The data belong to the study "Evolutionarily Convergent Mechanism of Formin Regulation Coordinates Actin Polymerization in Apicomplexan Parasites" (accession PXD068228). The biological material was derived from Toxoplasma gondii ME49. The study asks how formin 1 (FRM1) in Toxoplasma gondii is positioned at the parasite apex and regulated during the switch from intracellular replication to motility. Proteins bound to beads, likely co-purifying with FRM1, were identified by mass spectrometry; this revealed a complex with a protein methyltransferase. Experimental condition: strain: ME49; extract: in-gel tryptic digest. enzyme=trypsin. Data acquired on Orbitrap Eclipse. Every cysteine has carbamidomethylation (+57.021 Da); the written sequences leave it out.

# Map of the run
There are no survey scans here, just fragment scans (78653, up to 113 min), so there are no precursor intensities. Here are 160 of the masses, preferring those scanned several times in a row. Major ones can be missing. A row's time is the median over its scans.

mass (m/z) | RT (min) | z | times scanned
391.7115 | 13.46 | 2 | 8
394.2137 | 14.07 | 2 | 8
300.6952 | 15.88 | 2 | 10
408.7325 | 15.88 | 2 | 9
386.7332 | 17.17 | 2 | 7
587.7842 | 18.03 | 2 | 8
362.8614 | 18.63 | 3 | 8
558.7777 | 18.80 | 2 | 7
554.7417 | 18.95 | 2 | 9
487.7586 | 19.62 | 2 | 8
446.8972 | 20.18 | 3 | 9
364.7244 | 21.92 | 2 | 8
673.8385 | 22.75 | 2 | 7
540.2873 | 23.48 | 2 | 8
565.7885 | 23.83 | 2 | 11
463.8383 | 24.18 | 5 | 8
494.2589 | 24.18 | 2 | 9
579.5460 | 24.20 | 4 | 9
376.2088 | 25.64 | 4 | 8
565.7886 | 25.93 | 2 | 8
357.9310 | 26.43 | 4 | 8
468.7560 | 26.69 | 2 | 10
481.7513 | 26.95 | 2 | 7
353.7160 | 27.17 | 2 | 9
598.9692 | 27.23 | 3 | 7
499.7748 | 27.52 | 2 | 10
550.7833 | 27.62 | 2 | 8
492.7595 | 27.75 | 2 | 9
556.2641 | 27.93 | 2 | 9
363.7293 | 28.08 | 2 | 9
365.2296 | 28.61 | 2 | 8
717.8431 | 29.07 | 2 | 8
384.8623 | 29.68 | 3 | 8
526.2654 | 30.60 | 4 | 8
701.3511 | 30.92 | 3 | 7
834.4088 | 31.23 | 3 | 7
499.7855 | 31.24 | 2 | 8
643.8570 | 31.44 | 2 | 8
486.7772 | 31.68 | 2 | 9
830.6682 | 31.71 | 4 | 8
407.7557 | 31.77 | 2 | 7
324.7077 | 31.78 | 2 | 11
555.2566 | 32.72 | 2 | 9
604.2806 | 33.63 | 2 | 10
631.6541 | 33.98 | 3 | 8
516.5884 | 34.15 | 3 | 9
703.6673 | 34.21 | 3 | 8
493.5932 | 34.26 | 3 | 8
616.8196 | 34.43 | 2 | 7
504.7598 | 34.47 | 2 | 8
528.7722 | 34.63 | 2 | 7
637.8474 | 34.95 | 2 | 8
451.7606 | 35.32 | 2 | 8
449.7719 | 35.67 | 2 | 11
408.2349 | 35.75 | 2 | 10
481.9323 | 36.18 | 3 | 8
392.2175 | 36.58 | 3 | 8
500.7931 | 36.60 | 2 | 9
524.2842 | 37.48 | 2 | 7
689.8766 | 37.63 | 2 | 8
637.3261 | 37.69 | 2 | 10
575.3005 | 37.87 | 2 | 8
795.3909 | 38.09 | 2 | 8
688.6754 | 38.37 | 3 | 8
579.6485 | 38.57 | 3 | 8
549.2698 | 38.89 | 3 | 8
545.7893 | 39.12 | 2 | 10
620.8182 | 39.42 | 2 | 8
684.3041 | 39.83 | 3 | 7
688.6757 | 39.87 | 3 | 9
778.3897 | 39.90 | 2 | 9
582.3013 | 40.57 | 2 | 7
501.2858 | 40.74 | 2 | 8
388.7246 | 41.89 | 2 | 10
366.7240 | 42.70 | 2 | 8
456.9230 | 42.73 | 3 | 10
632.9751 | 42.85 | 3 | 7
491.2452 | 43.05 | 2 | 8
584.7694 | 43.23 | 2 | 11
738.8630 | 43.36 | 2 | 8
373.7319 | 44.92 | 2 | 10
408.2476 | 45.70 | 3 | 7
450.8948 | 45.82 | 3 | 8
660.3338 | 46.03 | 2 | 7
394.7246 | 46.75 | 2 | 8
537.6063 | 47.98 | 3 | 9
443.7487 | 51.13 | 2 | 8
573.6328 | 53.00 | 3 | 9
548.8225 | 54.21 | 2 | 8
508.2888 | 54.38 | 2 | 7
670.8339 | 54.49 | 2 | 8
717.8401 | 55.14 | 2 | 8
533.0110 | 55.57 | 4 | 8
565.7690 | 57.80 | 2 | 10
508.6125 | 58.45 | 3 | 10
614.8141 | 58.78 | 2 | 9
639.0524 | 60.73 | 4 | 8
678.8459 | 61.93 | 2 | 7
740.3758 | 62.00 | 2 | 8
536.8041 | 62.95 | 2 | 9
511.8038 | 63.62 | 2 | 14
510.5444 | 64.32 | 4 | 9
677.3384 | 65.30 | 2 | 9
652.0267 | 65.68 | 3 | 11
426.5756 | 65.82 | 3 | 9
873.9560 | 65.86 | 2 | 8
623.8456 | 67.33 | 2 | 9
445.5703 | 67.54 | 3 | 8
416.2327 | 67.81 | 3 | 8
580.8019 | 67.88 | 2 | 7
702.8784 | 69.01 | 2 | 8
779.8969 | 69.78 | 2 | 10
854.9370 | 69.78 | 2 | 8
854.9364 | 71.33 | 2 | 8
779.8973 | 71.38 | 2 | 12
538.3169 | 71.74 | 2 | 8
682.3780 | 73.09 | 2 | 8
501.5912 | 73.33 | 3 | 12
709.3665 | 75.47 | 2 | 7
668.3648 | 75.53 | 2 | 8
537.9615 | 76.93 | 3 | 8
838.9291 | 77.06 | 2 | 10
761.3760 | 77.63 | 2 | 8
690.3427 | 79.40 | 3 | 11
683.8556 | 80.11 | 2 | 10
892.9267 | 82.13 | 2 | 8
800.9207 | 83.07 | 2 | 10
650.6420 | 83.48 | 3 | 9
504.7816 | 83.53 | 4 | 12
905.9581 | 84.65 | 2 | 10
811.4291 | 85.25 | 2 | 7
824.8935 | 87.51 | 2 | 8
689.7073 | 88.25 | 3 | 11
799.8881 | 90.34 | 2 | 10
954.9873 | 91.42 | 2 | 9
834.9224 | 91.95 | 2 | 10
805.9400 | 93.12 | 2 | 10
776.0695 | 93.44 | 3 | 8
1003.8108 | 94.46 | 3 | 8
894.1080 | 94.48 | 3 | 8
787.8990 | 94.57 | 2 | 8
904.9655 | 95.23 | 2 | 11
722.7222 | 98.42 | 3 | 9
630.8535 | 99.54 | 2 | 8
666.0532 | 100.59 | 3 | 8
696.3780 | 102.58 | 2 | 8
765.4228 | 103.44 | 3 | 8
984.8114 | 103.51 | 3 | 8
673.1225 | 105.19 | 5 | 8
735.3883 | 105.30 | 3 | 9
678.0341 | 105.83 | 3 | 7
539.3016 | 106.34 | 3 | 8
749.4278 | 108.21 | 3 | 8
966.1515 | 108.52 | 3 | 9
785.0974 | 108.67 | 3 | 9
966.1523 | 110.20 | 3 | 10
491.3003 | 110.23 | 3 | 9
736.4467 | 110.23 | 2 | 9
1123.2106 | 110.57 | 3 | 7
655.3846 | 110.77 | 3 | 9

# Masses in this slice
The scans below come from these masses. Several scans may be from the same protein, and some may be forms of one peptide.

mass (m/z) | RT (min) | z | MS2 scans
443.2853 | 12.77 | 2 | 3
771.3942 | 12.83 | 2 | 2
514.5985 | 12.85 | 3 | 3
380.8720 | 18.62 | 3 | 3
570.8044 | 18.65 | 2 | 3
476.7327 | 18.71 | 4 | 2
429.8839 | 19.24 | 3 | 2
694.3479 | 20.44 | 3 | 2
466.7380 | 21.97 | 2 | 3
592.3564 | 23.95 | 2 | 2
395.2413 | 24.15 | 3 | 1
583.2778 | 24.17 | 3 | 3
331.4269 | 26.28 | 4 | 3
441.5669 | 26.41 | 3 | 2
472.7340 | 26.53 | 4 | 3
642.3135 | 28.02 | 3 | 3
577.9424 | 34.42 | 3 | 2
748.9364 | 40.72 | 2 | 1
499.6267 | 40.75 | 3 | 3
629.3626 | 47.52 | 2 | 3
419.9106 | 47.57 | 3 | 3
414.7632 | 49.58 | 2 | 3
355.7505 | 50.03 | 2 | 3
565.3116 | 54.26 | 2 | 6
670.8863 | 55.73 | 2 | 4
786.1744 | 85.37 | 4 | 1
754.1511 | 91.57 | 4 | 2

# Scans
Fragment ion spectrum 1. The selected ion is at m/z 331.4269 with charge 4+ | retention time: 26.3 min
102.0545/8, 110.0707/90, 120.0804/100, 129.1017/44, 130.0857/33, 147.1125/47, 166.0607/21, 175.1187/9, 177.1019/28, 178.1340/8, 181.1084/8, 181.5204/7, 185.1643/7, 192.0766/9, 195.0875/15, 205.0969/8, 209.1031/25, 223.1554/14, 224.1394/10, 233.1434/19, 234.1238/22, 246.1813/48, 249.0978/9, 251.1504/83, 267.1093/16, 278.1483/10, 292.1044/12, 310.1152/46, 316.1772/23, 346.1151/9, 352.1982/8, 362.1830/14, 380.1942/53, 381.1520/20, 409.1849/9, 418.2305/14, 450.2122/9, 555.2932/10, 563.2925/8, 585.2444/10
Peak identities: 120.0804: Imm-F, 110.0707: Imm-H, 251.1504: b2+, 380.1942: b3+, 246.1813: y2+, 147.1125: y1+, 310.1152: HGD internal, 129.1017: y1-H2O+, 130.0857: y1-NH3+, 177.1019: GF-CO internal, 209.1031: AH internal, 381.1520: AHGD internal, 233.1434: b2-H2O+, 267.1093: HE internal, 195.0875: HG internal, 418.2305: y4+, 223.1554: a2+, 362.1830: b3-H2O+, 278.1483: y5++, 555.2932: y5+, 249.0978: HE-H2O internal, 409.1849: HGDV internal, 181.1084: y3++, 205.0969: GF internal, 352.1982: a3+, 102.0545: Imm-E
Proposed peptide: LHELGFAHGDVK - 0.99
Protein: non-specific serine/threonine protein kinase (rop16, D8UWB8)

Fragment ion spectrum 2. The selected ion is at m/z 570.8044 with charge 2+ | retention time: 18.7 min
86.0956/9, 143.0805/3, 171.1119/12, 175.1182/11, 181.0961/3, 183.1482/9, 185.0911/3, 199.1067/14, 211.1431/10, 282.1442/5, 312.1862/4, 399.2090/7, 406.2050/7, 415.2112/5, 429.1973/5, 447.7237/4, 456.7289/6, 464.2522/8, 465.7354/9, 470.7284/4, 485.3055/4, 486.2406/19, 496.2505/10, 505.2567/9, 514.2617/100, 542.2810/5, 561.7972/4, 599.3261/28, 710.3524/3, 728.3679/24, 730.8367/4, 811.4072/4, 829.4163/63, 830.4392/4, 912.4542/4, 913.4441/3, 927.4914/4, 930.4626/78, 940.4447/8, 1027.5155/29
Peak identities: 514.2617: y9++, 930.4626: y8+, 1027.5155: y9+, 599.3261: y5+, 728.3679: y6+, 486.2406: y4+, 199.1067: PT internal, 171.1119: PT-CO internal, 175.1182: y1+, 211.1431: b2+, 505.2567: y9-H2O++, 183.1482: a2+, 86.0956: Imm-L/I, 465.7354: y8++, 399.2090: y3+, 406.2050: y7-H2O++, 456.7289: y8-H2O++, 415.2112: y7++, 542.2810: b5+, 429.1973: PTTE internal, 912.4542: y8-H2O+, 561.7972: precursor-H2O++, 181.0961: PT-H2O internal, 913.4441: y8-NH3+, 710.3524: y6-H2O+
Proposed peptide: IPTTELSSHR - 0.99
Protein: non-specific serine/threonine protein kinase (rop16, D8UWB8)

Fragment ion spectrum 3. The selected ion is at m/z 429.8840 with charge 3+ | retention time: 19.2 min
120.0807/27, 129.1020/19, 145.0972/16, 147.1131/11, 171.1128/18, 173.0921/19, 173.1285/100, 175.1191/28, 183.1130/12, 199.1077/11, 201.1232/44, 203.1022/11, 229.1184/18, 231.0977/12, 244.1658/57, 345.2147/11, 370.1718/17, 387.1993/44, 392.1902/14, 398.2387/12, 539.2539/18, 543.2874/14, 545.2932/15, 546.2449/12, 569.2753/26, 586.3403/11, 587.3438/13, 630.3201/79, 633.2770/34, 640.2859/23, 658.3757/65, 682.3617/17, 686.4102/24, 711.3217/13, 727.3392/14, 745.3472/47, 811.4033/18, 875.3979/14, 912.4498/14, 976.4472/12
Compared with scan 2, the neutral mass is about 147.04 Da heavier. Moved by the same mass, divided by the ion's charge: scan 2's y3+ to 546.2449 (y4+ here), y4+ to 633.2770 (y5+ here), y6+ to 875.3979 (y7+ here), y8++ to 539.2539 (y9++ here).
Peak identities: 633.2770: y5+, 569.2753: y5-CH4SO+, 811.4033: y7-CH4SO+, 539.2539: y9++, 682.3617: y6-CH4SO+, 392.1902: y10+++, 875.3979: y7+, 912.4498: y8-CH4SO+, 546.2449: y4+, 976.4472: y8+
Proposed peptide: IPTTELSSHRM[Oxidation] - 0.90
Protein: non-specific serine/threonine protein kinase (rop16, D8UWB8)

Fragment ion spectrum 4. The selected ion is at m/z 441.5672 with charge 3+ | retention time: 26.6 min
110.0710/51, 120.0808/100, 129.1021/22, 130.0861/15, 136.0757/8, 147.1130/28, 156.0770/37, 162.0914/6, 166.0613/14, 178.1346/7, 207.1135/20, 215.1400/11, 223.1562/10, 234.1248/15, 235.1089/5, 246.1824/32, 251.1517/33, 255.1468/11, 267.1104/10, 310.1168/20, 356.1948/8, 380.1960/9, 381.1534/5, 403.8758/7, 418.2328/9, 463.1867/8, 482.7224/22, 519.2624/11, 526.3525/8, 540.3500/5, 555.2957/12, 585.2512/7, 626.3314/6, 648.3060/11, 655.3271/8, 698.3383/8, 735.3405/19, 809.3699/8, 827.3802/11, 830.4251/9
Same neutral mass as scan 1, at another charge and at about the same time. The peaks in common include that scan's b2+, b3+, y1+, y2+, y4+ and y5+.
Peak identities: 120.0808: Imm-F, 110.0710: Imm-H, 251.1517: b2+, 246.1824: y2+, 147.1130: y1+, 129.1021: y1-H2O+, 310.1168: HGD internal, 130.0861: y1-NH3+, 555.2957: y5+, 223.1562: a2+, 267.1104: HE internal, 380.1960: b3+, 418.2328: y4+, 830.4251: y8+, 403.8758: y11+++, 626.3314: y6+, 381.1534: AHGD internal
Proposed peptide: LHELGFAHGDVK - 0.99
Protein: non-specific serine/threonine protein kinase (rop16, D8UWB8)

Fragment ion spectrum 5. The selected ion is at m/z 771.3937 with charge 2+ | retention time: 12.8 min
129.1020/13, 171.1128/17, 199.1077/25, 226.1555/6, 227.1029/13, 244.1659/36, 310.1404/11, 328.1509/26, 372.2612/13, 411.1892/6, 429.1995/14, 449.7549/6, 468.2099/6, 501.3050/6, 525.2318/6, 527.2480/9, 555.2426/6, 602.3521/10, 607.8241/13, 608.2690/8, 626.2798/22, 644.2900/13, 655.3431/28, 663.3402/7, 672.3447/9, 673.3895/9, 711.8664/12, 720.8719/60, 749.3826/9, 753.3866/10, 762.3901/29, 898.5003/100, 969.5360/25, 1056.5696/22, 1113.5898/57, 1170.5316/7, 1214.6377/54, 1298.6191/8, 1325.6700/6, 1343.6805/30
Peak identities: 898.5003: y8+, 720.8719: y14++, 1113.5898: y11+, 1214.6377: y12+, 244.1659: y2+, 1343.6805: y13+, 762.3901: precursor-H2O++, 655.3431: PQATEK internal, 328.1509: b3+, 199.1077: b2+, 969.5360: y9+, 1056.5696: y10+, 626.2798: b7-H2O+, 171.1128: a2+, 429.1995: b4+, 644.2900: b7+, 227.1029: PE internal, 607.8241: y12++, 129.1020: y1-H2O+, 372.2612: y3+, 711.8664: y14-H2O++, 310.1404: b3-H2O+, 602.3521: y5+, 673.3895: y6+, 672.3447: y13++, 527.2480: PQATE internal, 1298.6191: b13+, 663.3402: y13-H2O++, 1170.5316: b12+, 411.1892: b4-H2O+, 449.7549: y8++, 226.1555: y2-H2O+, 501.3050: y4+, 1325.6700: y13-H2O+, 468.2099: b5-H2O+, 555.2426: b6-H2O+
Proposed peptide: TPETGSAPQATEKPK - 0.99
Protein: FUSE-binding protein 2 / KH-type splicing regulatory protein (FUBP2, A0A125YI48)

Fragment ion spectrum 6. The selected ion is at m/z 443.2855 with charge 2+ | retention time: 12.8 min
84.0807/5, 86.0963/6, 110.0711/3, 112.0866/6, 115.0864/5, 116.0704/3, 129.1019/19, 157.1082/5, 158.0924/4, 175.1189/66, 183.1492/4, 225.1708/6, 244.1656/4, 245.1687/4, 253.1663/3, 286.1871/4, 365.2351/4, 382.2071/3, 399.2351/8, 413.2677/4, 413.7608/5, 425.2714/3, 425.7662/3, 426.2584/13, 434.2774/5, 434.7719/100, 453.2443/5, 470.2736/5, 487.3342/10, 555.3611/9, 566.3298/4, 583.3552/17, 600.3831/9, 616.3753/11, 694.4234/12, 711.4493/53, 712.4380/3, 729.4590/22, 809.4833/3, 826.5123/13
Peak identities: 434.7719: precursor-NH3++, 175.1189: y1+, 711.4493: b6+, 729.4590: y6+, 583.3552: b5+, 694.4234: b6-NH3+, 616.3753: y5+, 487.3342: y4+, 555.3611: a5+, 399.2351: b3+, 112.0866: Imm-R-NH3, 86.0963: Imm-L/I, 157.1082: y1-H2O+, 470.2736: b4+, 84.0807: Imm-K-NH3, 434.2774: precursor-H2O++, 453.2443: b4-NH3+, 158.0924: y1-NH3+, 566.3298: b5-NH3+, 286.1871: y2-NH3+, 365.2351: y6++, 712.4380: y6-NH3+, 382.2071: b3-NH3+, 253.1663: b2-NH3+
Proposed peptide: RLEALKR - 0.98
Protein: FUSE-binding protein 2 / KH-type splicing regulatory protein (FUBP2, A0A125YI48)

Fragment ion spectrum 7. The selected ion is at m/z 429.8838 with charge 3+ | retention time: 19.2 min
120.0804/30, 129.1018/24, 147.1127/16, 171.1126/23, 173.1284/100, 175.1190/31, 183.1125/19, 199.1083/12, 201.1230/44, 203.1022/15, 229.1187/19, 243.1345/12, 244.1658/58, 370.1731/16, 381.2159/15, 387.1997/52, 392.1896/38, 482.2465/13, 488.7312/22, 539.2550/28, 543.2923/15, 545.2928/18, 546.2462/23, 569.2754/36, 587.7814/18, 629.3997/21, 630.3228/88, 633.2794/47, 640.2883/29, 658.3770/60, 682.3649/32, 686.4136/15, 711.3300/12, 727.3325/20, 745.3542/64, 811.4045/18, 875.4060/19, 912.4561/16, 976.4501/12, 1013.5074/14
Same precursor as scan 3 and at about the same time. Recurring here: scan 3's y4+, y5+, y7+, y8+, y9++ and y10+++.
Peak identities: 633.2794: y5+, 392.1896: y10+++, 682.3649: y6-CH4SO+, 539.2550: y9++, 546.2462: y4+, 488.7312: y8++, 875.4060: y7+, 811.4045: y7-CH4SO+, 587.7814: y10++, 912.4561: y8-CH4SO+, 1013.5074: y9-CH4SO+, 482.2465: y4-CH4SO+, 976.4501: y8+
Proposed peptide: IPTTELSSHRM[Oxidation] - 0.99
Protein: non-specific serine/threonine protein kinase (rop16, D8UWB8)

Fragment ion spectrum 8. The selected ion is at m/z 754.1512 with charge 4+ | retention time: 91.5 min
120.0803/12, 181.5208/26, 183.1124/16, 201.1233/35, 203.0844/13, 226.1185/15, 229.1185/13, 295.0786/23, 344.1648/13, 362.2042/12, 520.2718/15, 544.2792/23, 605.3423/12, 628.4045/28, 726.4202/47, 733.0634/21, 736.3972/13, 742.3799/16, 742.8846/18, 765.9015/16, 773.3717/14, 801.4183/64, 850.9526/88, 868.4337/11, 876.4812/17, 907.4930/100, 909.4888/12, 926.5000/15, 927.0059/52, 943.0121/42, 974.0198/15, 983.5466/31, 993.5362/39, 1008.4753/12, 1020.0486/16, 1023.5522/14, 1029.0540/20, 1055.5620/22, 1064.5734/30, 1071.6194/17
Peak identities: 907.4930: y17++, 850.9526: y16++, 801.4183: y15++, 943.0121: y18++, 993.5362: y19++, 201.1233: a2+, 1064.5734: y21++, 1055.5620: y21-H2O++, 1029.0540: y20++, 765.9015: y14++, 1020.0486: y20-H2O++, 226.1185: PQ internal, 520.2718: y5+, 773.3717: b7+, 229.1185: b2+, 362.2042: y3+
Proposed peptide: EVSTQDLLAATALVARPQVDTSNLSASQK - 0.90
Protein: FUSE-binding protein 2 / KH-type splicing regulatory protein (FUBP2, A0A125YI48)

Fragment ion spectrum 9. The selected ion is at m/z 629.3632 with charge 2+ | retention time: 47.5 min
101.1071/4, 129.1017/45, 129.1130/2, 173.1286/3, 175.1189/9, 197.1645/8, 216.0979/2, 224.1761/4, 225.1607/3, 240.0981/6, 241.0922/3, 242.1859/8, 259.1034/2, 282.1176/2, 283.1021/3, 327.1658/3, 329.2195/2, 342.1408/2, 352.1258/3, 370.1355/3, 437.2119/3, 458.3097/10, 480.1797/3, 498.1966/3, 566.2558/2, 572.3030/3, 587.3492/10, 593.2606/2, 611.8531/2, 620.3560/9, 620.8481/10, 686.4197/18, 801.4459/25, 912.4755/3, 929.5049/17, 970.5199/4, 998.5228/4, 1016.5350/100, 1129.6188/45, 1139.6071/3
Peak identities: 1016.5350: y9+, 1129.6188: y10+, 801.4459: y7+, 686.4197: y6+, 929.5049: y8+, 458.3097: y4+, 620.8481: precursor-NH3++, 587.3492: y5+, 175.1189: y1+, 620.3560: precursor-H2O++, 242.1859: b2+, 224.1761: b2-H2O+, 998.5228: y9-H2O+, 970.5199: b9+, 101.1071: a1+, 912.4755: y8-NH3+, 572.3030: b5+, 225.1607: b2-NH3+, 329.2195: b3+, 129.1130: Imm-R, 216.0979: SQ internal
Proposed peptide: KLSQDVEAVLR - 0.99
Protein: FUSE-binding protein 2 / KH-type splicing regulatory protein (FUBP2, A0A125YI48)

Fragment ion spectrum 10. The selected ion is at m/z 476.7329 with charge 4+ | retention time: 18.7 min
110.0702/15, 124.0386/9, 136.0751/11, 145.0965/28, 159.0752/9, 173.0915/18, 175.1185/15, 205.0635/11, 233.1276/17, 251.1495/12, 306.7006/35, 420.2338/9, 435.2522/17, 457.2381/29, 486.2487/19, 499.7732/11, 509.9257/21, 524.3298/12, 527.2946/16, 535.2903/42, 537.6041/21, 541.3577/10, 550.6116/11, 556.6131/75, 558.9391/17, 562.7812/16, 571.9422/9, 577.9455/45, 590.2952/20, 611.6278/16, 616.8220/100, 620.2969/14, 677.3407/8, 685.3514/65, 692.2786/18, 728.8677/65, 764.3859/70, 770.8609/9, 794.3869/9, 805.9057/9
Peak identities: 616.8220: y10++, 764.3859: y13++, 728.8677: y12++, 685.3514: y11++, 577.9455: y15+++, 535.2903: y9++, 306.7006: y5++, 457.2381: y11+++, 145.0965: a2+, 509.9257: y13+++, 486.2487: y12+++, 173.0915: b2+, 435.2522: y7++, 558.9391: y14+++, 611.6278: y16+++, 175.1185: y1+, 110.0702: Imm-H, 524.3298: y4-NH3+, 205.0635: GM[Oxidation] internal, 136.0751: Imm-Y, 499.7732: y8++, 541.3577: y4+, 159.0752: TG internal
Proposed peptide: ATGM[Oxidation]ASHYAEQEAPLRR - 0.99
Protein: FUSE-binding protein 2 / KH-type splicing regulatory protein (FUBP2, A0A125YI48)

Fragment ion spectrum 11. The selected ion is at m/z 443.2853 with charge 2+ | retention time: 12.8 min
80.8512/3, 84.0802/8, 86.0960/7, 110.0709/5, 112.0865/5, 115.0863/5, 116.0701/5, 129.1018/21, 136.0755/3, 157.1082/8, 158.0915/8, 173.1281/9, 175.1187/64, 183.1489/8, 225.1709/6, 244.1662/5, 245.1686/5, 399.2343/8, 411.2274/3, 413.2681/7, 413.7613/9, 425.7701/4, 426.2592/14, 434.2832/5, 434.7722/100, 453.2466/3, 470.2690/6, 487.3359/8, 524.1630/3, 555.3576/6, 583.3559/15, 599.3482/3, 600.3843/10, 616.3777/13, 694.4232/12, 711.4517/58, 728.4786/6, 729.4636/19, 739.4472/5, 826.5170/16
Same precursor as scan 6 and at about the same time. The peaks in common include that scan's b3+, b4+, b5+, b6+, y1+, y4+, y5+ and y6+.
Peak identities: 434.7722: precursor-NH3++, 175.1187: y1+, 711.4517: b6+, 729.4636: y6+, 583.3559: b5+, 616.3777: y5+, 694.4232: b6-NH3+, 487.3359: y4+, 157.1082: y1-H2O+, 84.0802: Imm-K-NH3, 399.2343: b3+, 158.0915: y1-NH3+, 86.0960: Imm-L/I, 470.2690: b4+, 555.3576: a5+, 434.2832: precursor-H2O++, 112.0865: Imm-R-NH3, 599.3482: y5-NH3+, 453.2466: b4-NH3+
Proposed peptide: RLEALKR - 0.98
Protein: FUSE-binding protein 2 / KH-type splicing regulatory protein (FUBP2, A0A125YI48)

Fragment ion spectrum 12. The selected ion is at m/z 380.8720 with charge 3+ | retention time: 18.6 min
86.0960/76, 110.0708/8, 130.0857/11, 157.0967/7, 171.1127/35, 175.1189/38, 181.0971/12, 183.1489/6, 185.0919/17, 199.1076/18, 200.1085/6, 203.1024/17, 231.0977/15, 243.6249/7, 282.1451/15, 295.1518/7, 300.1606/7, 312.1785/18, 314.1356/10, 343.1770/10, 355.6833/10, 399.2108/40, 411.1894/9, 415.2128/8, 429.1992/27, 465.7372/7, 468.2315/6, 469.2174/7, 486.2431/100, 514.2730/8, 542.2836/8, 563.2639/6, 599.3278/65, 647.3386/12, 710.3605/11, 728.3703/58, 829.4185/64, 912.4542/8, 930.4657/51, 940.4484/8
Same neutral mass as scan 2, at another charge and at about the same time. Recurring here: scan 2's y1+, y3+, y4+, y5+, y6+, y7++, y8+ and y8++.
Peak identities: 486.2431: y4+, 86.0960: Imm-L/I, 599.3278: y5+, 728.3703: y6+, 930.4657: y8+, 399.2108: y3+, 175.1189: y1+, 171.1127: PT-CO internal, 429.1992: PTTE internal, 312.1785: y2+, 199.1076: PT internal, 185.0919: TT-H2O internal, 203.1024: TT internal, 231.0977: TE internal, 181.0971: PT-H2O internal, 710.3605: y6-H2O+, 343.1770: y9+++, 355.6833: y6-H2O++, 110.0708: Imm-H, 415.2128: y7++, 912.4542: y8-H2O+, 542.2836: b5+, 465.7372: y8++, 243.6249: y4++, 295.1518: y2-NH3+, 469.2174: y4-NH3+, 200.1085: y3++, 468.2315: y4-H2O+, 183.1489: a2+
Proposed peptide: IPTTELSSHR - 0.99
Protein: non-specific serine/threonine protein kinase (rop16, D8UWB8)

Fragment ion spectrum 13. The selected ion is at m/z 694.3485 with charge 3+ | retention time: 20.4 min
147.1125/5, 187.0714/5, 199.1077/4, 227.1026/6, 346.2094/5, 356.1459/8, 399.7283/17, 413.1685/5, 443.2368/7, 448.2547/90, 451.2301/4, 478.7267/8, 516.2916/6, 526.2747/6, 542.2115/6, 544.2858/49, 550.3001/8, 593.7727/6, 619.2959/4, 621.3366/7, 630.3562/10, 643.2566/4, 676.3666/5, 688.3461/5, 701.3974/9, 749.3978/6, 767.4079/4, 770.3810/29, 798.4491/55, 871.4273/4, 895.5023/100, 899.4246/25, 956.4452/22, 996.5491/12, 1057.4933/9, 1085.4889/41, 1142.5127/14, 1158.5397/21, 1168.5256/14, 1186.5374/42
Peak identities: 895.5023: y9+, 448.2547: y9++, 798.4491: y8+, 544.2858: b6+, 1186.5374: b12+, 1085.4889: b11+, 770.3810: b8+, 899.4246: b9+, 956.4452: b10+, 1158.5397: a12+, 399.7283: y8++, 1168.5256: b12-H2O+, 996.5491: y10+, 630.3562: y6+, 701.3974: y7+, 1057.4933: a11+, 550.3001: PPAGQV internal, 356.1459: PEE internal, 478.7267: b10++, 443.2368: b5+, 593.7727: b12++, 526.2747: b6-H2O+, 227.1026: PE internal, 516.2916: a6+, 542.2115: PEEGE internal, 187.0714: EG internal, 688.3461: precursor-H2O+++, 346.2094: y3+, 413.1685: PEEG internal, 147.1125: y1+, 199.1077: TP internal, 643.2566: PEEGET internal, 451.2301: PPAGQ internal, 871.4273: a9+
Proposed peptide: RGSAATPEEGETPPAGQVAQK - 0.99
Protein: FUSE-binding protein 2 / KH-type splicing regulatory protein (FUBP2, A0A125YI48)

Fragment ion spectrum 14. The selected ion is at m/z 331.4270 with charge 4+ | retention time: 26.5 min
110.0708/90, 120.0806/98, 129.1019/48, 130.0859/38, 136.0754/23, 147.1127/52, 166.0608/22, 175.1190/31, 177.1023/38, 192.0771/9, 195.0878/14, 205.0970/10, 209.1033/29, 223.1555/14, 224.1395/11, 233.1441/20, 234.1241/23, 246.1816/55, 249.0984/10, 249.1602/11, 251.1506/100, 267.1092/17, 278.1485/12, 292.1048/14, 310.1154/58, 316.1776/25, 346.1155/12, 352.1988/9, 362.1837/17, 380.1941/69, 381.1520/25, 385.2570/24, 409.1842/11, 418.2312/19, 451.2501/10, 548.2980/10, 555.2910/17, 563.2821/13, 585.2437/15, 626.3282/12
The same precursor as scan 1 and at about the same time. The peaks in common include that scan's b2+, b3+, y1+, y2+, y4+, y5+ and y5++.
Peak identities: 251.1506: b2+, 120.0806: Imm-F, 110.0708: Imm-H, 380.1941: b3+, 310.1154: HGD internal, 246.1816: y2+, 147.1127: y1+, 129.1019: y1-H2O+, 177.1023: GF-CO internal, 130.0859: y1-NH3+, 209.1033: AH internal, 381.1520: AHGD internal, 418.2312: y4+, 267.1092: HE internal, 555.2910: y5+, 362.1837: b3-H2O+, 223.1555: a2+, 195.0878: HG internal, 626.3282: y6+, 278.1485: y5++, 409.1842: HGDV internal, 205.0970: GF internal, 249.0984: HE-H2O internal, 352.1988: a3+
Proposed peptide: LHELGFAHGDVK - 0.99
Protein: non-specific serine/threonine protein kinase (rop16, D8UWB8)

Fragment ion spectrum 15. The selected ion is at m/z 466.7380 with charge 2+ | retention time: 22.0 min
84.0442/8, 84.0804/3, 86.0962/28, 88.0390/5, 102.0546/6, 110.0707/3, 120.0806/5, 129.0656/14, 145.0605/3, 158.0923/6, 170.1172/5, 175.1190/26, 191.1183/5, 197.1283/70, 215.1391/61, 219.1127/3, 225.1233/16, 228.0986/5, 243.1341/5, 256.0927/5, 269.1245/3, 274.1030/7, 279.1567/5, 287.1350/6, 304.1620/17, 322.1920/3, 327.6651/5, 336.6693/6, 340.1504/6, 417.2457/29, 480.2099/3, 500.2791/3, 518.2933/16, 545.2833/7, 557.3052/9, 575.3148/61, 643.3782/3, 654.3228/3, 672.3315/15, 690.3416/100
Peak identities: 690.3416: y6+, 575.3148: y5+, 215.1391: a2+, 417.2457: y3+, 86.0962: Imm-L/I, 175.1190: y1+, 304.1620: y2+, 518.2933: y4+, 225.1233: b2-H2O+, 672.3315: y6-H2O+, 557.3052: y5-H2O+, 84.0442: Imm-E-H2O, 274.1030: DGT internal, 340.1504: b3-H2O+, 102.0546: a1+, 158.0923: y1-NH3+, 336.6693: y6-H2O++, 287.1350: y2-NH3+, 243.1341: b2+, 256.0927: DGT-H2O internal, 88.0390: Imm-D, 279.1567: y5-H2O++, 500.2791: y4-H2O+
Proposed peptide: EIDGTLER - 0.99
Protein: FUSE-binding protein 2 / KH-type splicing regulatory protein (FUBP2, A0A125YI48)

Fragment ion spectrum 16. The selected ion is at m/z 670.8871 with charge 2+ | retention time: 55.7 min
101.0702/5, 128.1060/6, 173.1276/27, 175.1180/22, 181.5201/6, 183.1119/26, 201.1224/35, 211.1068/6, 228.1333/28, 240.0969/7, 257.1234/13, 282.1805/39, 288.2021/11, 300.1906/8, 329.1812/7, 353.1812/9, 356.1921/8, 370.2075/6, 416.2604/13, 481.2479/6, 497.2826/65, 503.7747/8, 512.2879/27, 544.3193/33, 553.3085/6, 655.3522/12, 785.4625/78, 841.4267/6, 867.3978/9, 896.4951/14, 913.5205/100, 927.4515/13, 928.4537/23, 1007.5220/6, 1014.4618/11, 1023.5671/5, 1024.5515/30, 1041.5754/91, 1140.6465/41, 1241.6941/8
Peak identities: 913.5205: y7+, 1041.5754: y8+, 785.4625: y6+, 1140.6465: y9+, 282.1805: b3-H2O+, 201.1224: b2+, 544.3193: y4+, 1024.5515: y8-NH3+, 228.1333: VQ internal, 173.1276: a2+, 183.1119: b2-H2O+, 175.1180: y1+, 896.4951: y7-NH3+, 416.2604: y3+, 257.1234: QQ internal, 655.3522: y5-NH3+, 288.2021: y2+, 356.1921: VQQ internal, 1241.6941: y10+, 300.1906: b3+, 329.1812: TVQ internal, 370.2075: QQL internal, 101.0702: Imm-Q
Proposed peptide: VTVQQLQQQIR - 0.99
Protein: FUSE-binding protein 2 / KH-type splicing regulatory protein (FUBP2, A0A125YI48)

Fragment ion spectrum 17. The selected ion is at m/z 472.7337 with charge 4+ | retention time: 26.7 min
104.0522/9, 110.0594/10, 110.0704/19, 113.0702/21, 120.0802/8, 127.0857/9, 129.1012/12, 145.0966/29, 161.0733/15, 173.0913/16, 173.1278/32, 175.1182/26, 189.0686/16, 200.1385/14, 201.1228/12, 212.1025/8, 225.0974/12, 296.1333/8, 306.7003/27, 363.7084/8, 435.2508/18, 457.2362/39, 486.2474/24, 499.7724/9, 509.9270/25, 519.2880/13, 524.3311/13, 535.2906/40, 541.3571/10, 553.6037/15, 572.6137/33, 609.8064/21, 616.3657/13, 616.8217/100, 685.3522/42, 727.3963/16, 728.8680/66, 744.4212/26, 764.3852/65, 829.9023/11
Compared with scan 10, the neutral mass is about 16.00 Da lighter. Shared peaks include scan 10's y9++, y10++, y11++, y11+++, y12++, y12+++, y13++ and y13+++. Shifted by that mass, divided by the ion's charge: scan 10's y14+++ to 553.6037, y15+++ to 572.6137.
Peak identities: 616.8217: y10++, 728.8680: y12++, 764.3852: y13++, 685.3522: y11++, 535.2906: y9++, 457.2362: y11+++, 572.6137: y15+++, 145.0966: a2+, 306.7003: y5++, 175.1182: y1+, 509.9270: y13+++, 486.2474: y12+++, 110.0704: Imm-H, 435.2508: y7++, 189.0686: GM internal, 173.0913: b2+, 553.6037: y14+++, 161.0733: GM-CO internal, 524.3311: y4-NH3+, 225.0974: SH internal, 829.9023: y14++, 541.3571: y4+, 104.0522: Imm-M, 499.7724: y8++, 296.1333: ASH internal, 212.1025: b3-H2O+
Proposed peptide: ATGMASHYAEQEAPLRR - 0.99
Protein: FUSE-binding protein 2 / KH-type splicing regulatory protein (FUBP2, A0A125YI48)

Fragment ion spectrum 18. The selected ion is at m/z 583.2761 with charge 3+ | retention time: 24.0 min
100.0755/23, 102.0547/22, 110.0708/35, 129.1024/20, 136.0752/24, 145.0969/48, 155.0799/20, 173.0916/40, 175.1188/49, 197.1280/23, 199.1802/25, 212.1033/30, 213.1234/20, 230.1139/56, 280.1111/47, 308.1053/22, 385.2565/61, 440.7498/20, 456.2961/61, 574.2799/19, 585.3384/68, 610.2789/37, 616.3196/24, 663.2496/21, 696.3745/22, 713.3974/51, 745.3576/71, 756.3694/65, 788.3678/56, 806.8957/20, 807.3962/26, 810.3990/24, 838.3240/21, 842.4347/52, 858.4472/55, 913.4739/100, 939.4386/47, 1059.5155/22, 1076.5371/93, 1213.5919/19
Relative to scan 10, the neutral mass is about 156.10 Da lighter. Recurring here: scan 10's b2+ and y1+. Moved by the same mass: scan 10's y4+ to 385.2565 (y3+ here).
Peak identities: 913.4739: y8+, 1076.5371: y9+, 585.3384: y5+, 756.3694: y14-CH4SO++, 456.2961: y4+, 385.2565: y3+, 230.1139: b3+, 788.3678: y14++, 842.4347: y7+, 713.3974: y6+, 175.1188: y1+, 145.0969: a2+, 173.0916: b2+, 110.0708: Imm-H, 212.1033: b3-H2O+, 136.0752: Imm-Y, 1059.5155: y9-NH3+, 696.3745: y6-NH3+, 102.0547: Imm-E, 155.0799: b2-H2O+, 1213.5919: y10+
Proposed peptide: ATGM[Oxidation]ASHYAEQEAPLR - 0.99
Protein: FUSE-binding protein 2 / KH-type splicing regulatory protein (FUBP2, A0A125YI48)

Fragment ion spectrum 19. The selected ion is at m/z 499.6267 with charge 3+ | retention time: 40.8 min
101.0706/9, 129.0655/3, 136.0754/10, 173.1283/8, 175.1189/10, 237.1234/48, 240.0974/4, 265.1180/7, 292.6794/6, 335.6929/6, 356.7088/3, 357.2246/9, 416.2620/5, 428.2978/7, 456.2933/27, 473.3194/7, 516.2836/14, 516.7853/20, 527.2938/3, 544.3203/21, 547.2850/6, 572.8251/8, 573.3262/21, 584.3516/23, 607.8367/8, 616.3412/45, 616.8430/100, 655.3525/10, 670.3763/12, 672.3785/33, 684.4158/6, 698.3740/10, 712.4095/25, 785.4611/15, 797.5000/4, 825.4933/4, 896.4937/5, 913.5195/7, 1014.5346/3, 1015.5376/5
Relative to scan 16, the neutral mass is about 156.10 Da heavier. Recurring here: scan 16's y1+, y3+, y4+, y6+ and y7+. Shifted by that mass: that scan's b2+ to 357.2246 (b3+ here), b3+ to 456.2933 (b4+ here).
Peak identities: 672.3785: y5+, 456.2933: b4+, 712.4095: b6+, 584.3516: b5+, 544.3203: y4+, 785.4611: y6+, 655.3525: y5-NH3+, 175.1189: y1+, 101.0706: Imm-Q, 357.2246: b3+, 913.5195: y7+, 428.2978: a4+, 684.4158: a6+, 292.6794: b5++, 896.4937: y7-NH3+, 416.2620: y3+, 797.5000: a7+, 825.4933: b7+, 356.7088: b6++, 527.2938: y4-NH3+
Proposed peptide: RVTVQQLQQQIR - 0.99
Protein: FUSE-binding protein 2 / KH-type splicing regulatory protein (FUBP2, A0A125YI48)

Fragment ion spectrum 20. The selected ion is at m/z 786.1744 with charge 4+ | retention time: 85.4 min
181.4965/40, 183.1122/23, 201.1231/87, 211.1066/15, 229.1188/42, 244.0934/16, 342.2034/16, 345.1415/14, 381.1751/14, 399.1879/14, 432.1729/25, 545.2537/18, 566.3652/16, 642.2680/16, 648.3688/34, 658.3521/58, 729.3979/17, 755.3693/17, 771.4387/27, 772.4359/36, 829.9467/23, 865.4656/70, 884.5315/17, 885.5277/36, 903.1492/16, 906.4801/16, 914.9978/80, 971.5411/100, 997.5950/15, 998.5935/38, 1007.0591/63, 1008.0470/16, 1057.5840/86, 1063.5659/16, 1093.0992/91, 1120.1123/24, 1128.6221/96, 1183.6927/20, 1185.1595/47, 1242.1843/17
Relative to scan 8, this peptide measures about 128.09 Da heavier. Recurring here: that scan's b2+. Moved by the same mass, divided by the ion's charge: that scan's y5+ to 648.3688 (y6+ here), y14++ to 829.9467 (y15++ here), y15++ to 865.4656 (y16++ here), y16++ to 914.9978 (y17++ here), y17++ to 971.5411 (y18++ here).
Peak identities: 971.5411: y18++, 1128.6221: y22++, 1093.0992: y21++, 201.1231: a2+, 1057.5840: y20++, 914.9978: y17++, 865.4656: y16++, 1007.0591: y19++, 1185.1595: y23++, 229.1188: b2+, 648.3688: y6+, 432.1729: STQD internal, 1120.1123: y22-NH3++, 829.9467: y15++, 545.2537: b5+, 906.4801: y17-NH3++, 642.2680: b6-H2O+, 244.0934: QD internal, 342.2034: DLL internal, 211.1066: b2-H2O+, 399.1879: b4-H2O+, 345.1415: TQD internal
Proposed peptide: EVSTQDLLAATALVARPQVDTSNLSASQKK - 0.90
Protein: FUSE-binding protein 2 / KH-type splicing regulatory protein (FUBP2, A0A125YI48)

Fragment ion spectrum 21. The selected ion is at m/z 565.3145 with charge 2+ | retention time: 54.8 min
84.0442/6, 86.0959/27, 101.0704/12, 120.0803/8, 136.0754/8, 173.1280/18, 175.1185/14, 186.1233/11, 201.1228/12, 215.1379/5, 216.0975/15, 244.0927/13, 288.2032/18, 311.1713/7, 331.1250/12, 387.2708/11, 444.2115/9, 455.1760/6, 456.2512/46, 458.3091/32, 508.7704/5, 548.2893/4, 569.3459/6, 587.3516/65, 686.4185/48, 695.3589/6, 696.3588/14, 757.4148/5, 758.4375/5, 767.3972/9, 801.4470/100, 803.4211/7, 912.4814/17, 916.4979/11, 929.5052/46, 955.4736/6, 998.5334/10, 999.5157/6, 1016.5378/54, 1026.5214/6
Against scan 9, the neutral mass is about 128.10 Da lighter. Shared peaks include that scan's y1+, y4+, y5+, y6+, y7+, y8+ and y9+. Moved by the same mass: that scan's b3+ to 201.1228 (b2+ here), b5+ to 444.2115 (b4+ here).
Peak identities: 801.4470: y7+, 587.3516: y5+, 1016.5378: y9+, 686.4185: y6+, 456.2512: y8-H2O++, 929.5052: y8+, 458.3091: y4+, 86.0959: Imm-L/I, 173.1280: a2+, 288.2032: y2+, 912.4814: y8-NH3+, 216.0975: SQ internal, 175.1185: y1+, 244.0927: QD internal, 201.1228: b2+, 101.0704: Imm-Q, 331.1250: SQD internal, 387.2708: y3+, 998.5334: y9-H2O+, 444.2115: b4+, 311.1713: b3-H2O+, 999.5157: y9-NH3+, 84.0442: Imm-E-H2O, 569.3459: y5-H2O+, 508.7704: y9++
Proposed peptide: LSQDVEAVLR - 0.99
Protein: FUSE-binding protein 2 / KH-type splicing regulatory protein (FUBP2, A0A125YI48)

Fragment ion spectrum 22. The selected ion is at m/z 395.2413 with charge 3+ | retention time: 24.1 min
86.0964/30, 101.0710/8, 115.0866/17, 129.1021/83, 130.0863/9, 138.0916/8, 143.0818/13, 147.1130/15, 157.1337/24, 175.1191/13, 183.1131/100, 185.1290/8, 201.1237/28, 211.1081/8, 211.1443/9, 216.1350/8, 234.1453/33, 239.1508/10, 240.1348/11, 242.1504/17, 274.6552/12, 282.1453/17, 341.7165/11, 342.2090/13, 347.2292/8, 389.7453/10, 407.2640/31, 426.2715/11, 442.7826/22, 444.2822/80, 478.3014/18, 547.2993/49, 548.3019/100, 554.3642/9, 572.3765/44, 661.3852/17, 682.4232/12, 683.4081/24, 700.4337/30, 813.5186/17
Peak identities: 129.1021: y1-H2O+, 444.2822: y4+, 572.3765: y5+, 234.1453: y2+, 407.2640: y7++, 86.0964: Imm-L/I, 700.4337: y6+, 201.1237: a2+, 157.1337: AL-CO internal, 683.4081: y6-NH3+, 442.7826: y8++, 478.3014: y9++, 813.5186: y7+, 115.0866: AA-CO internal, 242.1504: LQ internal, 282.1453: b3-H2O+, 147.1130: y1+, 143.0818: AA internal, 342.2090: y6-NH3++, 682.4232: y6-H2O+, 341.7165: y6-H2O++, 426.2715: y4-H2O+, 554.3642: y5-H2O+, 211.1443: PL internal, 130.0863: y1-NH3+, 211.1081: b2-H2O+, 185.1290: AL internal, 101.0710: Imm-Q, 347.2292: y3+, 216.1350: y2-H2O+
Proposed peptide: EVAALQKPLSK - 0.99
Protein: FUSE-binding protein 2 / KH-type splicing regulatory protein (FUBP2, A0A125YI48)

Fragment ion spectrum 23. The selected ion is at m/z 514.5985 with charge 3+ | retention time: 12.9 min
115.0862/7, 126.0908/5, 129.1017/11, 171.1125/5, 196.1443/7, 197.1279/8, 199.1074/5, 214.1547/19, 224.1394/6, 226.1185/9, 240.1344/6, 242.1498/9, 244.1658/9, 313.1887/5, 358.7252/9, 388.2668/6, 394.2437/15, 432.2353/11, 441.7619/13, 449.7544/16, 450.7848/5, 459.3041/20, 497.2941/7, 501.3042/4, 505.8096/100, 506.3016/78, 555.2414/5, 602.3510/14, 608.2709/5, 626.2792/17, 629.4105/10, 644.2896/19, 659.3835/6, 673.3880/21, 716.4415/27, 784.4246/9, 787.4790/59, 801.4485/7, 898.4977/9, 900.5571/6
The same neutral mass as scan 5, at another charge and at about the same time. Recurring here: that scan's b2+, b7+, y2+, y4+, y5+, y6+, y8+ and y8++.
Peak identities: 673.3880: y6+, 644.2896: b7+, 626.2792: b7-H2O+, 449.7544: y8++, 602.3510: y5+, 129.1017: y1-H2O+, 244.1658: y2+, 242.1498: y4-H2O++, 784.4246: y7-NH3+, 898.4977: y8+, 801.4485: y7+, 171.1125: a2+, 199.1074: b2+, 555.2414: b6-H2O+, 501.3042: y4+
Proposed peptide: TPETGSAPQATEKPK - 0.99
Protein: FUSE-binding protein 2 / KH-type splicing regulatory protein (FUBP2, A0A125YI48)

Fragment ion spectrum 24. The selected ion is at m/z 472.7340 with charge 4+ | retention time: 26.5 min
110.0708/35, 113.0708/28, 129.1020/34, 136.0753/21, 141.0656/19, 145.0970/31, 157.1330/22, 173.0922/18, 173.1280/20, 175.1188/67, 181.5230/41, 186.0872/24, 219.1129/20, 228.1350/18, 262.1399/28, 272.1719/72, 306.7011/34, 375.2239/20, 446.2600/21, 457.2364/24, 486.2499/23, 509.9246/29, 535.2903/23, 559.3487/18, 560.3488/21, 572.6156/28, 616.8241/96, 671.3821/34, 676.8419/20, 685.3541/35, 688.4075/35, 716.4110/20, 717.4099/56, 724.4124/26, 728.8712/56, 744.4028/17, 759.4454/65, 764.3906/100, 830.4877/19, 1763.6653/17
Same precursor as scan 17 and at about the same time. The peaks in common include scan 17's y10++, y11++, y11+++, y12++, y12+++, y13++, y13+++ and y15+++.
Peak identities: 764.3906: y13++, 616.8241: y10++, 175.1188: y1+, 728.8712: y12++, 110.0708: Imm-H, 685.3541: y11++, 306.7011: y5++, 145.0970: a2+, 509.9246: y13+++, 572.6156: y15+++, 724.4124: y6-NH3+, 457.2364: y11+++, 486.2499: y12+++, 535.2903: y9++, 136.0753: Imm-Y, 676.8419: y11-NH3++, 173.0922: b2+
Proposed peptide: ATGMASHYAEQEAPLRR - 0.99
Protein: FUSE-binding protein 2 / KH-type splicing regulatory protein (FUBP2, A0A125YI48)

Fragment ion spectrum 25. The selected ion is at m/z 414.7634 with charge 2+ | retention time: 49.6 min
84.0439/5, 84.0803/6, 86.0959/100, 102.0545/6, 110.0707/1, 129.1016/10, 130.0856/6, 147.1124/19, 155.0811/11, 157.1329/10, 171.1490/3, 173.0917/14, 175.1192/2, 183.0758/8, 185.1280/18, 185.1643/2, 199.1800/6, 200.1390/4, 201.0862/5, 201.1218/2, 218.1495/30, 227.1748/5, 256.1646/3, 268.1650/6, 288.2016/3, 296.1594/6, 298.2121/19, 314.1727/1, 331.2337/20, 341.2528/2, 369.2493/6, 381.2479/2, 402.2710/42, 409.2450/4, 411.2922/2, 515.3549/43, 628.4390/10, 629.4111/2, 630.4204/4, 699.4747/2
Peak identities: 86.0959: Imm-L/I, 515.3549: y5+, 402.2710: y4+, 218.1495: y2+, 331.2337: y3+, 298.2121: AII internal, 147.1124: y1+, 185.1280: AI internal, 173.0917: a2+, 628.4390: y6+, 157.1329: AI-CO internal, 129.1016: y1-H2O+, 183.0758: b2-H2O+, 130.0856: y1-NH3+, 102.0545: a1+, 84.0803: Imm-K-NH3, 296.1594: b3-H2O+, 199.1800: II-CO internal, 369.2493: AIIA internal, 227.1748: II internal, 201.0862: b2+, 84.0439: Imm-E-H2O, 409.2450: b4-H2O+, 200.1390: y2-H2O+, 256.1646: ALA internal, 699.4747: y7+, 201.1218: y2-NH3+, 314.1727: b3+
Proposed peptide: EAIIALAK - 0.50; else EAILALAK - 0.50
Protein: non-specific serine/threonine protein kinase (rop16, D8UWB8)

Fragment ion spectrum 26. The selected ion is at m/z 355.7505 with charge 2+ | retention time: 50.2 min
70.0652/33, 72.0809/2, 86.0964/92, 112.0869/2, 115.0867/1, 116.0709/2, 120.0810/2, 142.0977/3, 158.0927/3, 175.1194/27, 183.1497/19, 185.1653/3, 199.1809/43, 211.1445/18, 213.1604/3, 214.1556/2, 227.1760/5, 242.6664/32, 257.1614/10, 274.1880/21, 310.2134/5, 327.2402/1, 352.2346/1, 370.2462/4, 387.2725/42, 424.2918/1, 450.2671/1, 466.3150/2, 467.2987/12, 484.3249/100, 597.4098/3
Peak identities: no ion series assigned
Proposed peptide: no peptide assigned

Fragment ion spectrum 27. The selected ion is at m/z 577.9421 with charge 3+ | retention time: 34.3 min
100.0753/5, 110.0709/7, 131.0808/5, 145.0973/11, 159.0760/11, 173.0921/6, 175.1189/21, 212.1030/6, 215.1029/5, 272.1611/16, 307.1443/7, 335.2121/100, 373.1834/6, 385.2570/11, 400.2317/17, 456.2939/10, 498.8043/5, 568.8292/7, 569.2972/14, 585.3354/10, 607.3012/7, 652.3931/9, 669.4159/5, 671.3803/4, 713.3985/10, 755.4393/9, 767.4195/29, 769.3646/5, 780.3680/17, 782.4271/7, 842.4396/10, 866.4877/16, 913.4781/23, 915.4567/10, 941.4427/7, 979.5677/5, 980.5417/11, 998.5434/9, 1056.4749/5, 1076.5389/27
Against scan 18, the neutral mass is about 16.00 Da lighter. Shared peaks include that scan's y1+, y3+, y4+, y5+, y6+, y7+, y8+ and y9+. Moved by the same mass, divided by the ion's charge: that scan's y14++ to 780.3680.
Peak identities: 1076.5389: y9+, 913.4781: y8+, 175.1189: y1+, 780.3680: y14++, 385.2570: y3+, 145.0973: a2+, 842.4396: y7+, 713.3985: y6+, 456.2939: y4+, 585.3354: y5+, 110.0709: Imm-H, 607.3012: y10++, 173.0921: b2+, 212.1030: b3-H2O+
Proposed peptide: ATGMASHYAEQEAPLR - 0.99
Protein: FUSE-binding protein 2 / KH-type splicing regulatory protein (FUBP2, A0A125YI48)

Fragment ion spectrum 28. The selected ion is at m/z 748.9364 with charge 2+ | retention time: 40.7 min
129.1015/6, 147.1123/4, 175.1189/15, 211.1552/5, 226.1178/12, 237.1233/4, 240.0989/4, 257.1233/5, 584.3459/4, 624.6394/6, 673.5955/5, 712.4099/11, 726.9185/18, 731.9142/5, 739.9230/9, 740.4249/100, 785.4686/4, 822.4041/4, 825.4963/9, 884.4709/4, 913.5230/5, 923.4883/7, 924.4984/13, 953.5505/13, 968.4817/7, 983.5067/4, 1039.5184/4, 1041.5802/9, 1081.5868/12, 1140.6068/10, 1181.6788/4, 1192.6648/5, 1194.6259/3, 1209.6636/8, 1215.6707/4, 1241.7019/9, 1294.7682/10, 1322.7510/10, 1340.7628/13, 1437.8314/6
The same neutral mass as scan 19, in a different charge state and at about the same time. Shared peaks include scan 19's b5+, b6+, b7+, y1+, y6+ and y7+.
Peak identities: 740.4249: precursor-NH3++, 175.1189: y1+, 953.5505: b8+, 1340.7628: y11+, 712.4099: b6+, 1322.7510: b11+, 739.9230: precursor-H2O++, 1241.7019: y10+, 825.4963: b7+, 1041.5802: y8+, 1209.6636: b10+, 257.1233: QQ internal, 913.5230: y7+, 1181.6788: a10+, 785.4686: y6+, 584.3459: b5+
Proposed peptide: RVTVQQLQQQIR - 0.99
Protein: FUSE-binding protein 2 / KH-type splicing regulatory protein (FUBP2, A0A125YI48)

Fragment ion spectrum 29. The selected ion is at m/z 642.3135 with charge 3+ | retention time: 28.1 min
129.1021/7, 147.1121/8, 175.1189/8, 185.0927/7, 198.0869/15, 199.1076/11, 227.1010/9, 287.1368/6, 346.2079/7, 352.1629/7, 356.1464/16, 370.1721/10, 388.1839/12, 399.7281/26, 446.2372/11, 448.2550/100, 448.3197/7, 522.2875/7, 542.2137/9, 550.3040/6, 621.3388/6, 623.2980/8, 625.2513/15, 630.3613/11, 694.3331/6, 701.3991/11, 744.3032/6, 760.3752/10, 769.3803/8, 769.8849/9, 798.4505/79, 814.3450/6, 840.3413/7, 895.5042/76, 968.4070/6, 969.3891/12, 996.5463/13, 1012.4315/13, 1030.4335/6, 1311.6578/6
Compared with scan 13, the neutral mass is about 156.11 Da lighter. The peaks in common include that scan's y3+, y6+, y7+, y8+, y8++, y9+, y9++ and y10+. Shifted by that mass: scan 13's b5+ to 287.1368 (b4+ here), b6+ to 388.1839 (b5+ here), b12+ to 1030.4335 (b11+ here).
Peak identities: 448.2550: y9++, 798.4505: y8+, 895.5042: y9+, 399.7281: y8++, 356.1464: PEE internal, 198.0869: b3-H2O+, 996.5463: y10+, 1012.4315: b11-H2O+, 388.1839: b5+, 630.3613: y6+, 199.1076: TP internal, 701.3991: y7+, 370.1721: b5-H2O+, 760.3752: y15-H2O++, 227.1010: PE internal, 542.2137: PEEGE internal, 769.8849: y15++ M+1, 769.3803: y15++, 147.1121: y1+, 129.1021: y1-H2O+, 346.2079: y3+, 550.3040: PPAGQV internal, 1030.4335: b11+, 287.1368: b4+, 1311.6578: y13+
Proposed peptide: GSAATPEEGETPPAGQVAQK - 0.99
Protein: FUSE-binding protein 2 / KH-type splicing regulatory protein (FUBP2, A0A125YI48)

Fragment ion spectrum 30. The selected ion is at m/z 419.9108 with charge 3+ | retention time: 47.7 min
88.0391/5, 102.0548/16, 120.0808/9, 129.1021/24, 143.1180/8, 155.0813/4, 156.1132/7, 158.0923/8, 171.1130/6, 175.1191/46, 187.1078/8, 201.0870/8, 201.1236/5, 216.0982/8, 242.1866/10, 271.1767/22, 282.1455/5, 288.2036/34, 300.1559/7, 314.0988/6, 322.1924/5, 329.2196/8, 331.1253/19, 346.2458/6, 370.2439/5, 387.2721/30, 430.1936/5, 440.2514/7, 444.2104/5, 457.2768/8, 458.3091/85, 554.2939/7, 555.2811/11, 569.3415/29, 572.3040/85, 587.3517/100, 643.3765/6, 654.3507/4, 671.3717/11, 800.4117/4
The same neutral mass as scan 9, in a different charge state and at about the same time. The peaks in common include scan 9's b2+, b3+, b5+, y1+, y4+ and y5+.
Peak identities: 587.3517: y5+, 458.3091: y4+, 572.3040: b5+, 175.1191: y1+, 288.2036: y2+, 387.2721: y3+, 569.3415: y5-H2O+, 271.1767: y2-NH3+, 331.1253: SQD internal, 102.0548: Imm-E, 671.3717: b6+, 555.2811: b5-NH3+, 242.1866: b2+, 329.2196: b3+, 457.2768: b4+, 216.0982: SQ internal, 158.0923: y1-NH3+, 143.1180: AV-CO internal, 201.0870: EA internal, 440.2514: b4-NH3+, 300.1559: VEA internal, 554.2939: b5-H2O+, 171.1130: AV internal, 643.3765: a6+, 201.1236: LS internal, 444.2104: LSQD internal, 282.1455: VEA-H2O internal, 430.1936: SQDV internal, 88.0391: Imm-D, 370.2439: y3-NH3+, 800.4117: b7+, 654.3507: b6-NH3+
Proposed peptide: KLSQDVEAVLR - 0.99
Protein: FUSE-binding protein 2 / KH-type splicing regulatory protein (FUBP2, A0A125YI48)

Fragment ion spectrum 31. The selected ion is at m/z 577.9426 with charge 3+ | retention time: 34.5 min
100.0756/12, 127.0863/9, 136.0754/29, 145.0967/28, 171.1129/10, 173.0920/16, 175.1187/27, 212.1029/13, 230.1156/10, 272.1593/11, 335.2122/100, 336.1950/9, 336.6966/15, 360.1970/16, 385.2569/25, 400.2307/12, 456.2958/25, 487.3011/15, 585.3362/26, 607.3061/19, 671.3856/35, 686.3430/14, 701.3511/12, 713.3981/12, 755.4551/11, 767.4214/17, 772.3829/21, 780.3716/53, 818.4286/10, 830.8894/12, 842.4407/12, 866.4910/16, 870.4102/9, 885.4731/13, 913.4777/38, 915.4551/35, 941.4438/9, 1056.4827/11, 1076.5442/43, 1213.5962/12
Same precursor as scan 27 and at about the same time. Shared peaks include scan 27's y4+, y5+, y6+, y7+, y8+, y9+, y10++ and y14++.
Peak identities: 780.3716: y14++, 1076.5442: y9+, 913.4777: y8+, 136.0754: Imm-Y, 145.0967: a2+, 175.1187: y1+, 585.3362: y5+, 456.2958: y4+, 385.2569: y3+, 607.3061: y10++, 173.0920: b2+, 686.3430: y12++, 212.1029: b3-H2O+, 713.3981: y6+, 1213.5962: y10+, 842.4407: y7+, 830.8894: y15++, 230.1156: b3+
Proposed peptide: ATGMASHYAEQEAPLR - 0.99
Protein: FUSE-binding protein 2 / KH-type splicing regulatory protein (FUBP2, A0A125YI48)

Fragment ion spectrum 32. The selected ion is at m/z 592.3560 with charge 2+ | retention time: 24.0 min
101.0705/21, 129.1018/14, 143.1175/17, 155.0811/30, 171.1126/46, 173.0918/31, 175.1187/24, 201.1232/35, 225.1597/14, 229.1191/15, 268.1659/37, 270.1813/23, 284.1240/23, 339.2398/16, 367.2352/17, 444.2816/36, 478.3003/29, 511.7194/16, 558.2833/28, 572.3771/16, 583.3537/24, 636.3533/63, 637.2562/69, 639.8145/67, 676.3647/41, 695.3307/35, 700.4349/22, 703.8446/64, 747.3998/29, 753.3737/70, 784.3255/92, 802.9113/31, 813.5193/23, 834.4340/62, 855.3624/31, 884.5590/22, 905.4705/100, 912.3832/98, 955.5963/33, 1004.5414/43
The same neutral mass as scan 22, in a different charge state and at about the same time. Recurring here: that scan's y4+, y5+, y6+, y7+ and y9++.
Peak identities: 444.2816: y4+, 201.1232: a2+, 955.5963: y9+, 478.3003: y9++, 583.3537: precursor-H2O++, 813.5193: y7+, 884.5590: y8+, 700.4349: y6+, 101.0705: Imm-Q, 572.3771: y5+, 229.1191: b2+, 129.1018: y1-H2O+
Proposed peptide: EVAALQKPLSK - 0.99
Protein: FUSE-binding protein 2 / KH-type splicing regulatory protein (FUBP2, A0A125YI48)
Further peaks fit a co-eluting peptide: EATSDPGLVASAGTEGGKK/3 at m/z 592.30, with 676.3647: y7+, 747.3998: y8+, 834.4340: y9+, 905.4705: y10+, 1004.5414: y11+

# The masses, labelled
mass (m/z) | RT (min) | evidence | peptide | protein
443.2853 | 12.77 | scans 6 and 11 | RLEALKR | FUBP2
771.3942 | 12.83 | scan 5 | TPETGSAPQATEKPK | FUBP2
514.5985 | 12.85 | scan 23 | TPETGSAPQATEKPK | FUBP2
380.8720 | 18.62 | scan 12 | IPTTELSSHR | rop16
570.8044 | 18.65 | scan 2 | IPTTELSSHR | rop16
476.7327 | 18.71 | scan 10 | ATGM[Oxidation]ASHYAEQEAPLRR | FUBP2
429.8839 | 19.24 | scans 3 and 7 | IPTTELSSHRM[Oxidation] | rop16
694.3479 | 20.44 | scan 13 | RGSAATPEEGETPPAGQVAQK | FUBP2
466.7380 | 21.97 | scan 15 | EIDGTLER | FUBP2
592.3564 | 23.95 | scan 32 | EVAALQKPLSK | FUBP2
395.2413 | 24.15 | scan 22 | EVAALQKPLSK | FUBP2
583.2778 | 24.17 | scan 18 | ATGM[Oxidation]ASHYAEQEAPLR | FUBP2
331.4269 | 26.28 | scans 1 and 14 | LHELGFAHGDVK | rop16
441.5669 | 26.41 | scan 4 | LHELGFAHGDVK | rop16
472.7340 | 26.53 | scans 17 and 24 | ATGMASHYAEQEAPLRR | FUBP2
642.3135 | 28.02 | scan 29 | GSAATPEEGETPPAGQVAQK | FUBP2
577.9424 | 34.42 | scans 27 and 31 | ATGMASHYAEQEAPLR | FUBP2
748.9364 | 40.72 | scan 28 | RVTVQQLQQQIR | FUBP2
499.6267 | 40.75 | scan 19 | RVTVQQLQQQIR | FUBP2
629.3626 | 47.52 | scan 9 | KLSQDVEAVLR | FUBP2
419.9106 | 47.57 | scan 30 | KLSQDVEAVLR | FUBP2
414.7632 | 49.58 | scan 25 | EAIIALAK (I or L uncertain) | rop16
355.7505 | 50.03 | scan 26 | not assigned | -
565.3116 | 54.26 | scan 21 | LSQDVEAVLR | FUBP2
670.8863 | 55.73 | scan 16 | VTVQQLQQQIR | FUBP2
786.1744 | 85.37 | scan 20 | EVSTQDLLAATALVARPQVDTSNLSASQKK | FUBP2
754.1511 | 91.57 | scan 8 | EVSTQDLLAATALVARPQVDTSNLSASQK | FUBP2

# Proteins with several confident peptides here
- Scans 1, 2, 3, 4, 7, 12, 14 and 25: 4 peptides of non-specific serine/threonine protein kinase (rop16, D8UWB8). These scans cover residues 522-541 and 697-707 of its 707 residues.
- Scans 5, 6, 8, 9, 10, 11, 13, 15, 16, 17, 18, 19, 20, 21, 22, 23, 24, 27, 28, 29, 30, 31 and 32: 14 peptides of FUSE-binding protein 2 / KH-type splicing regulatory protein (FUBP2, A0A125YI48). These scans cover residues 6-71, 99-122 and 138-179 of its 941 residues.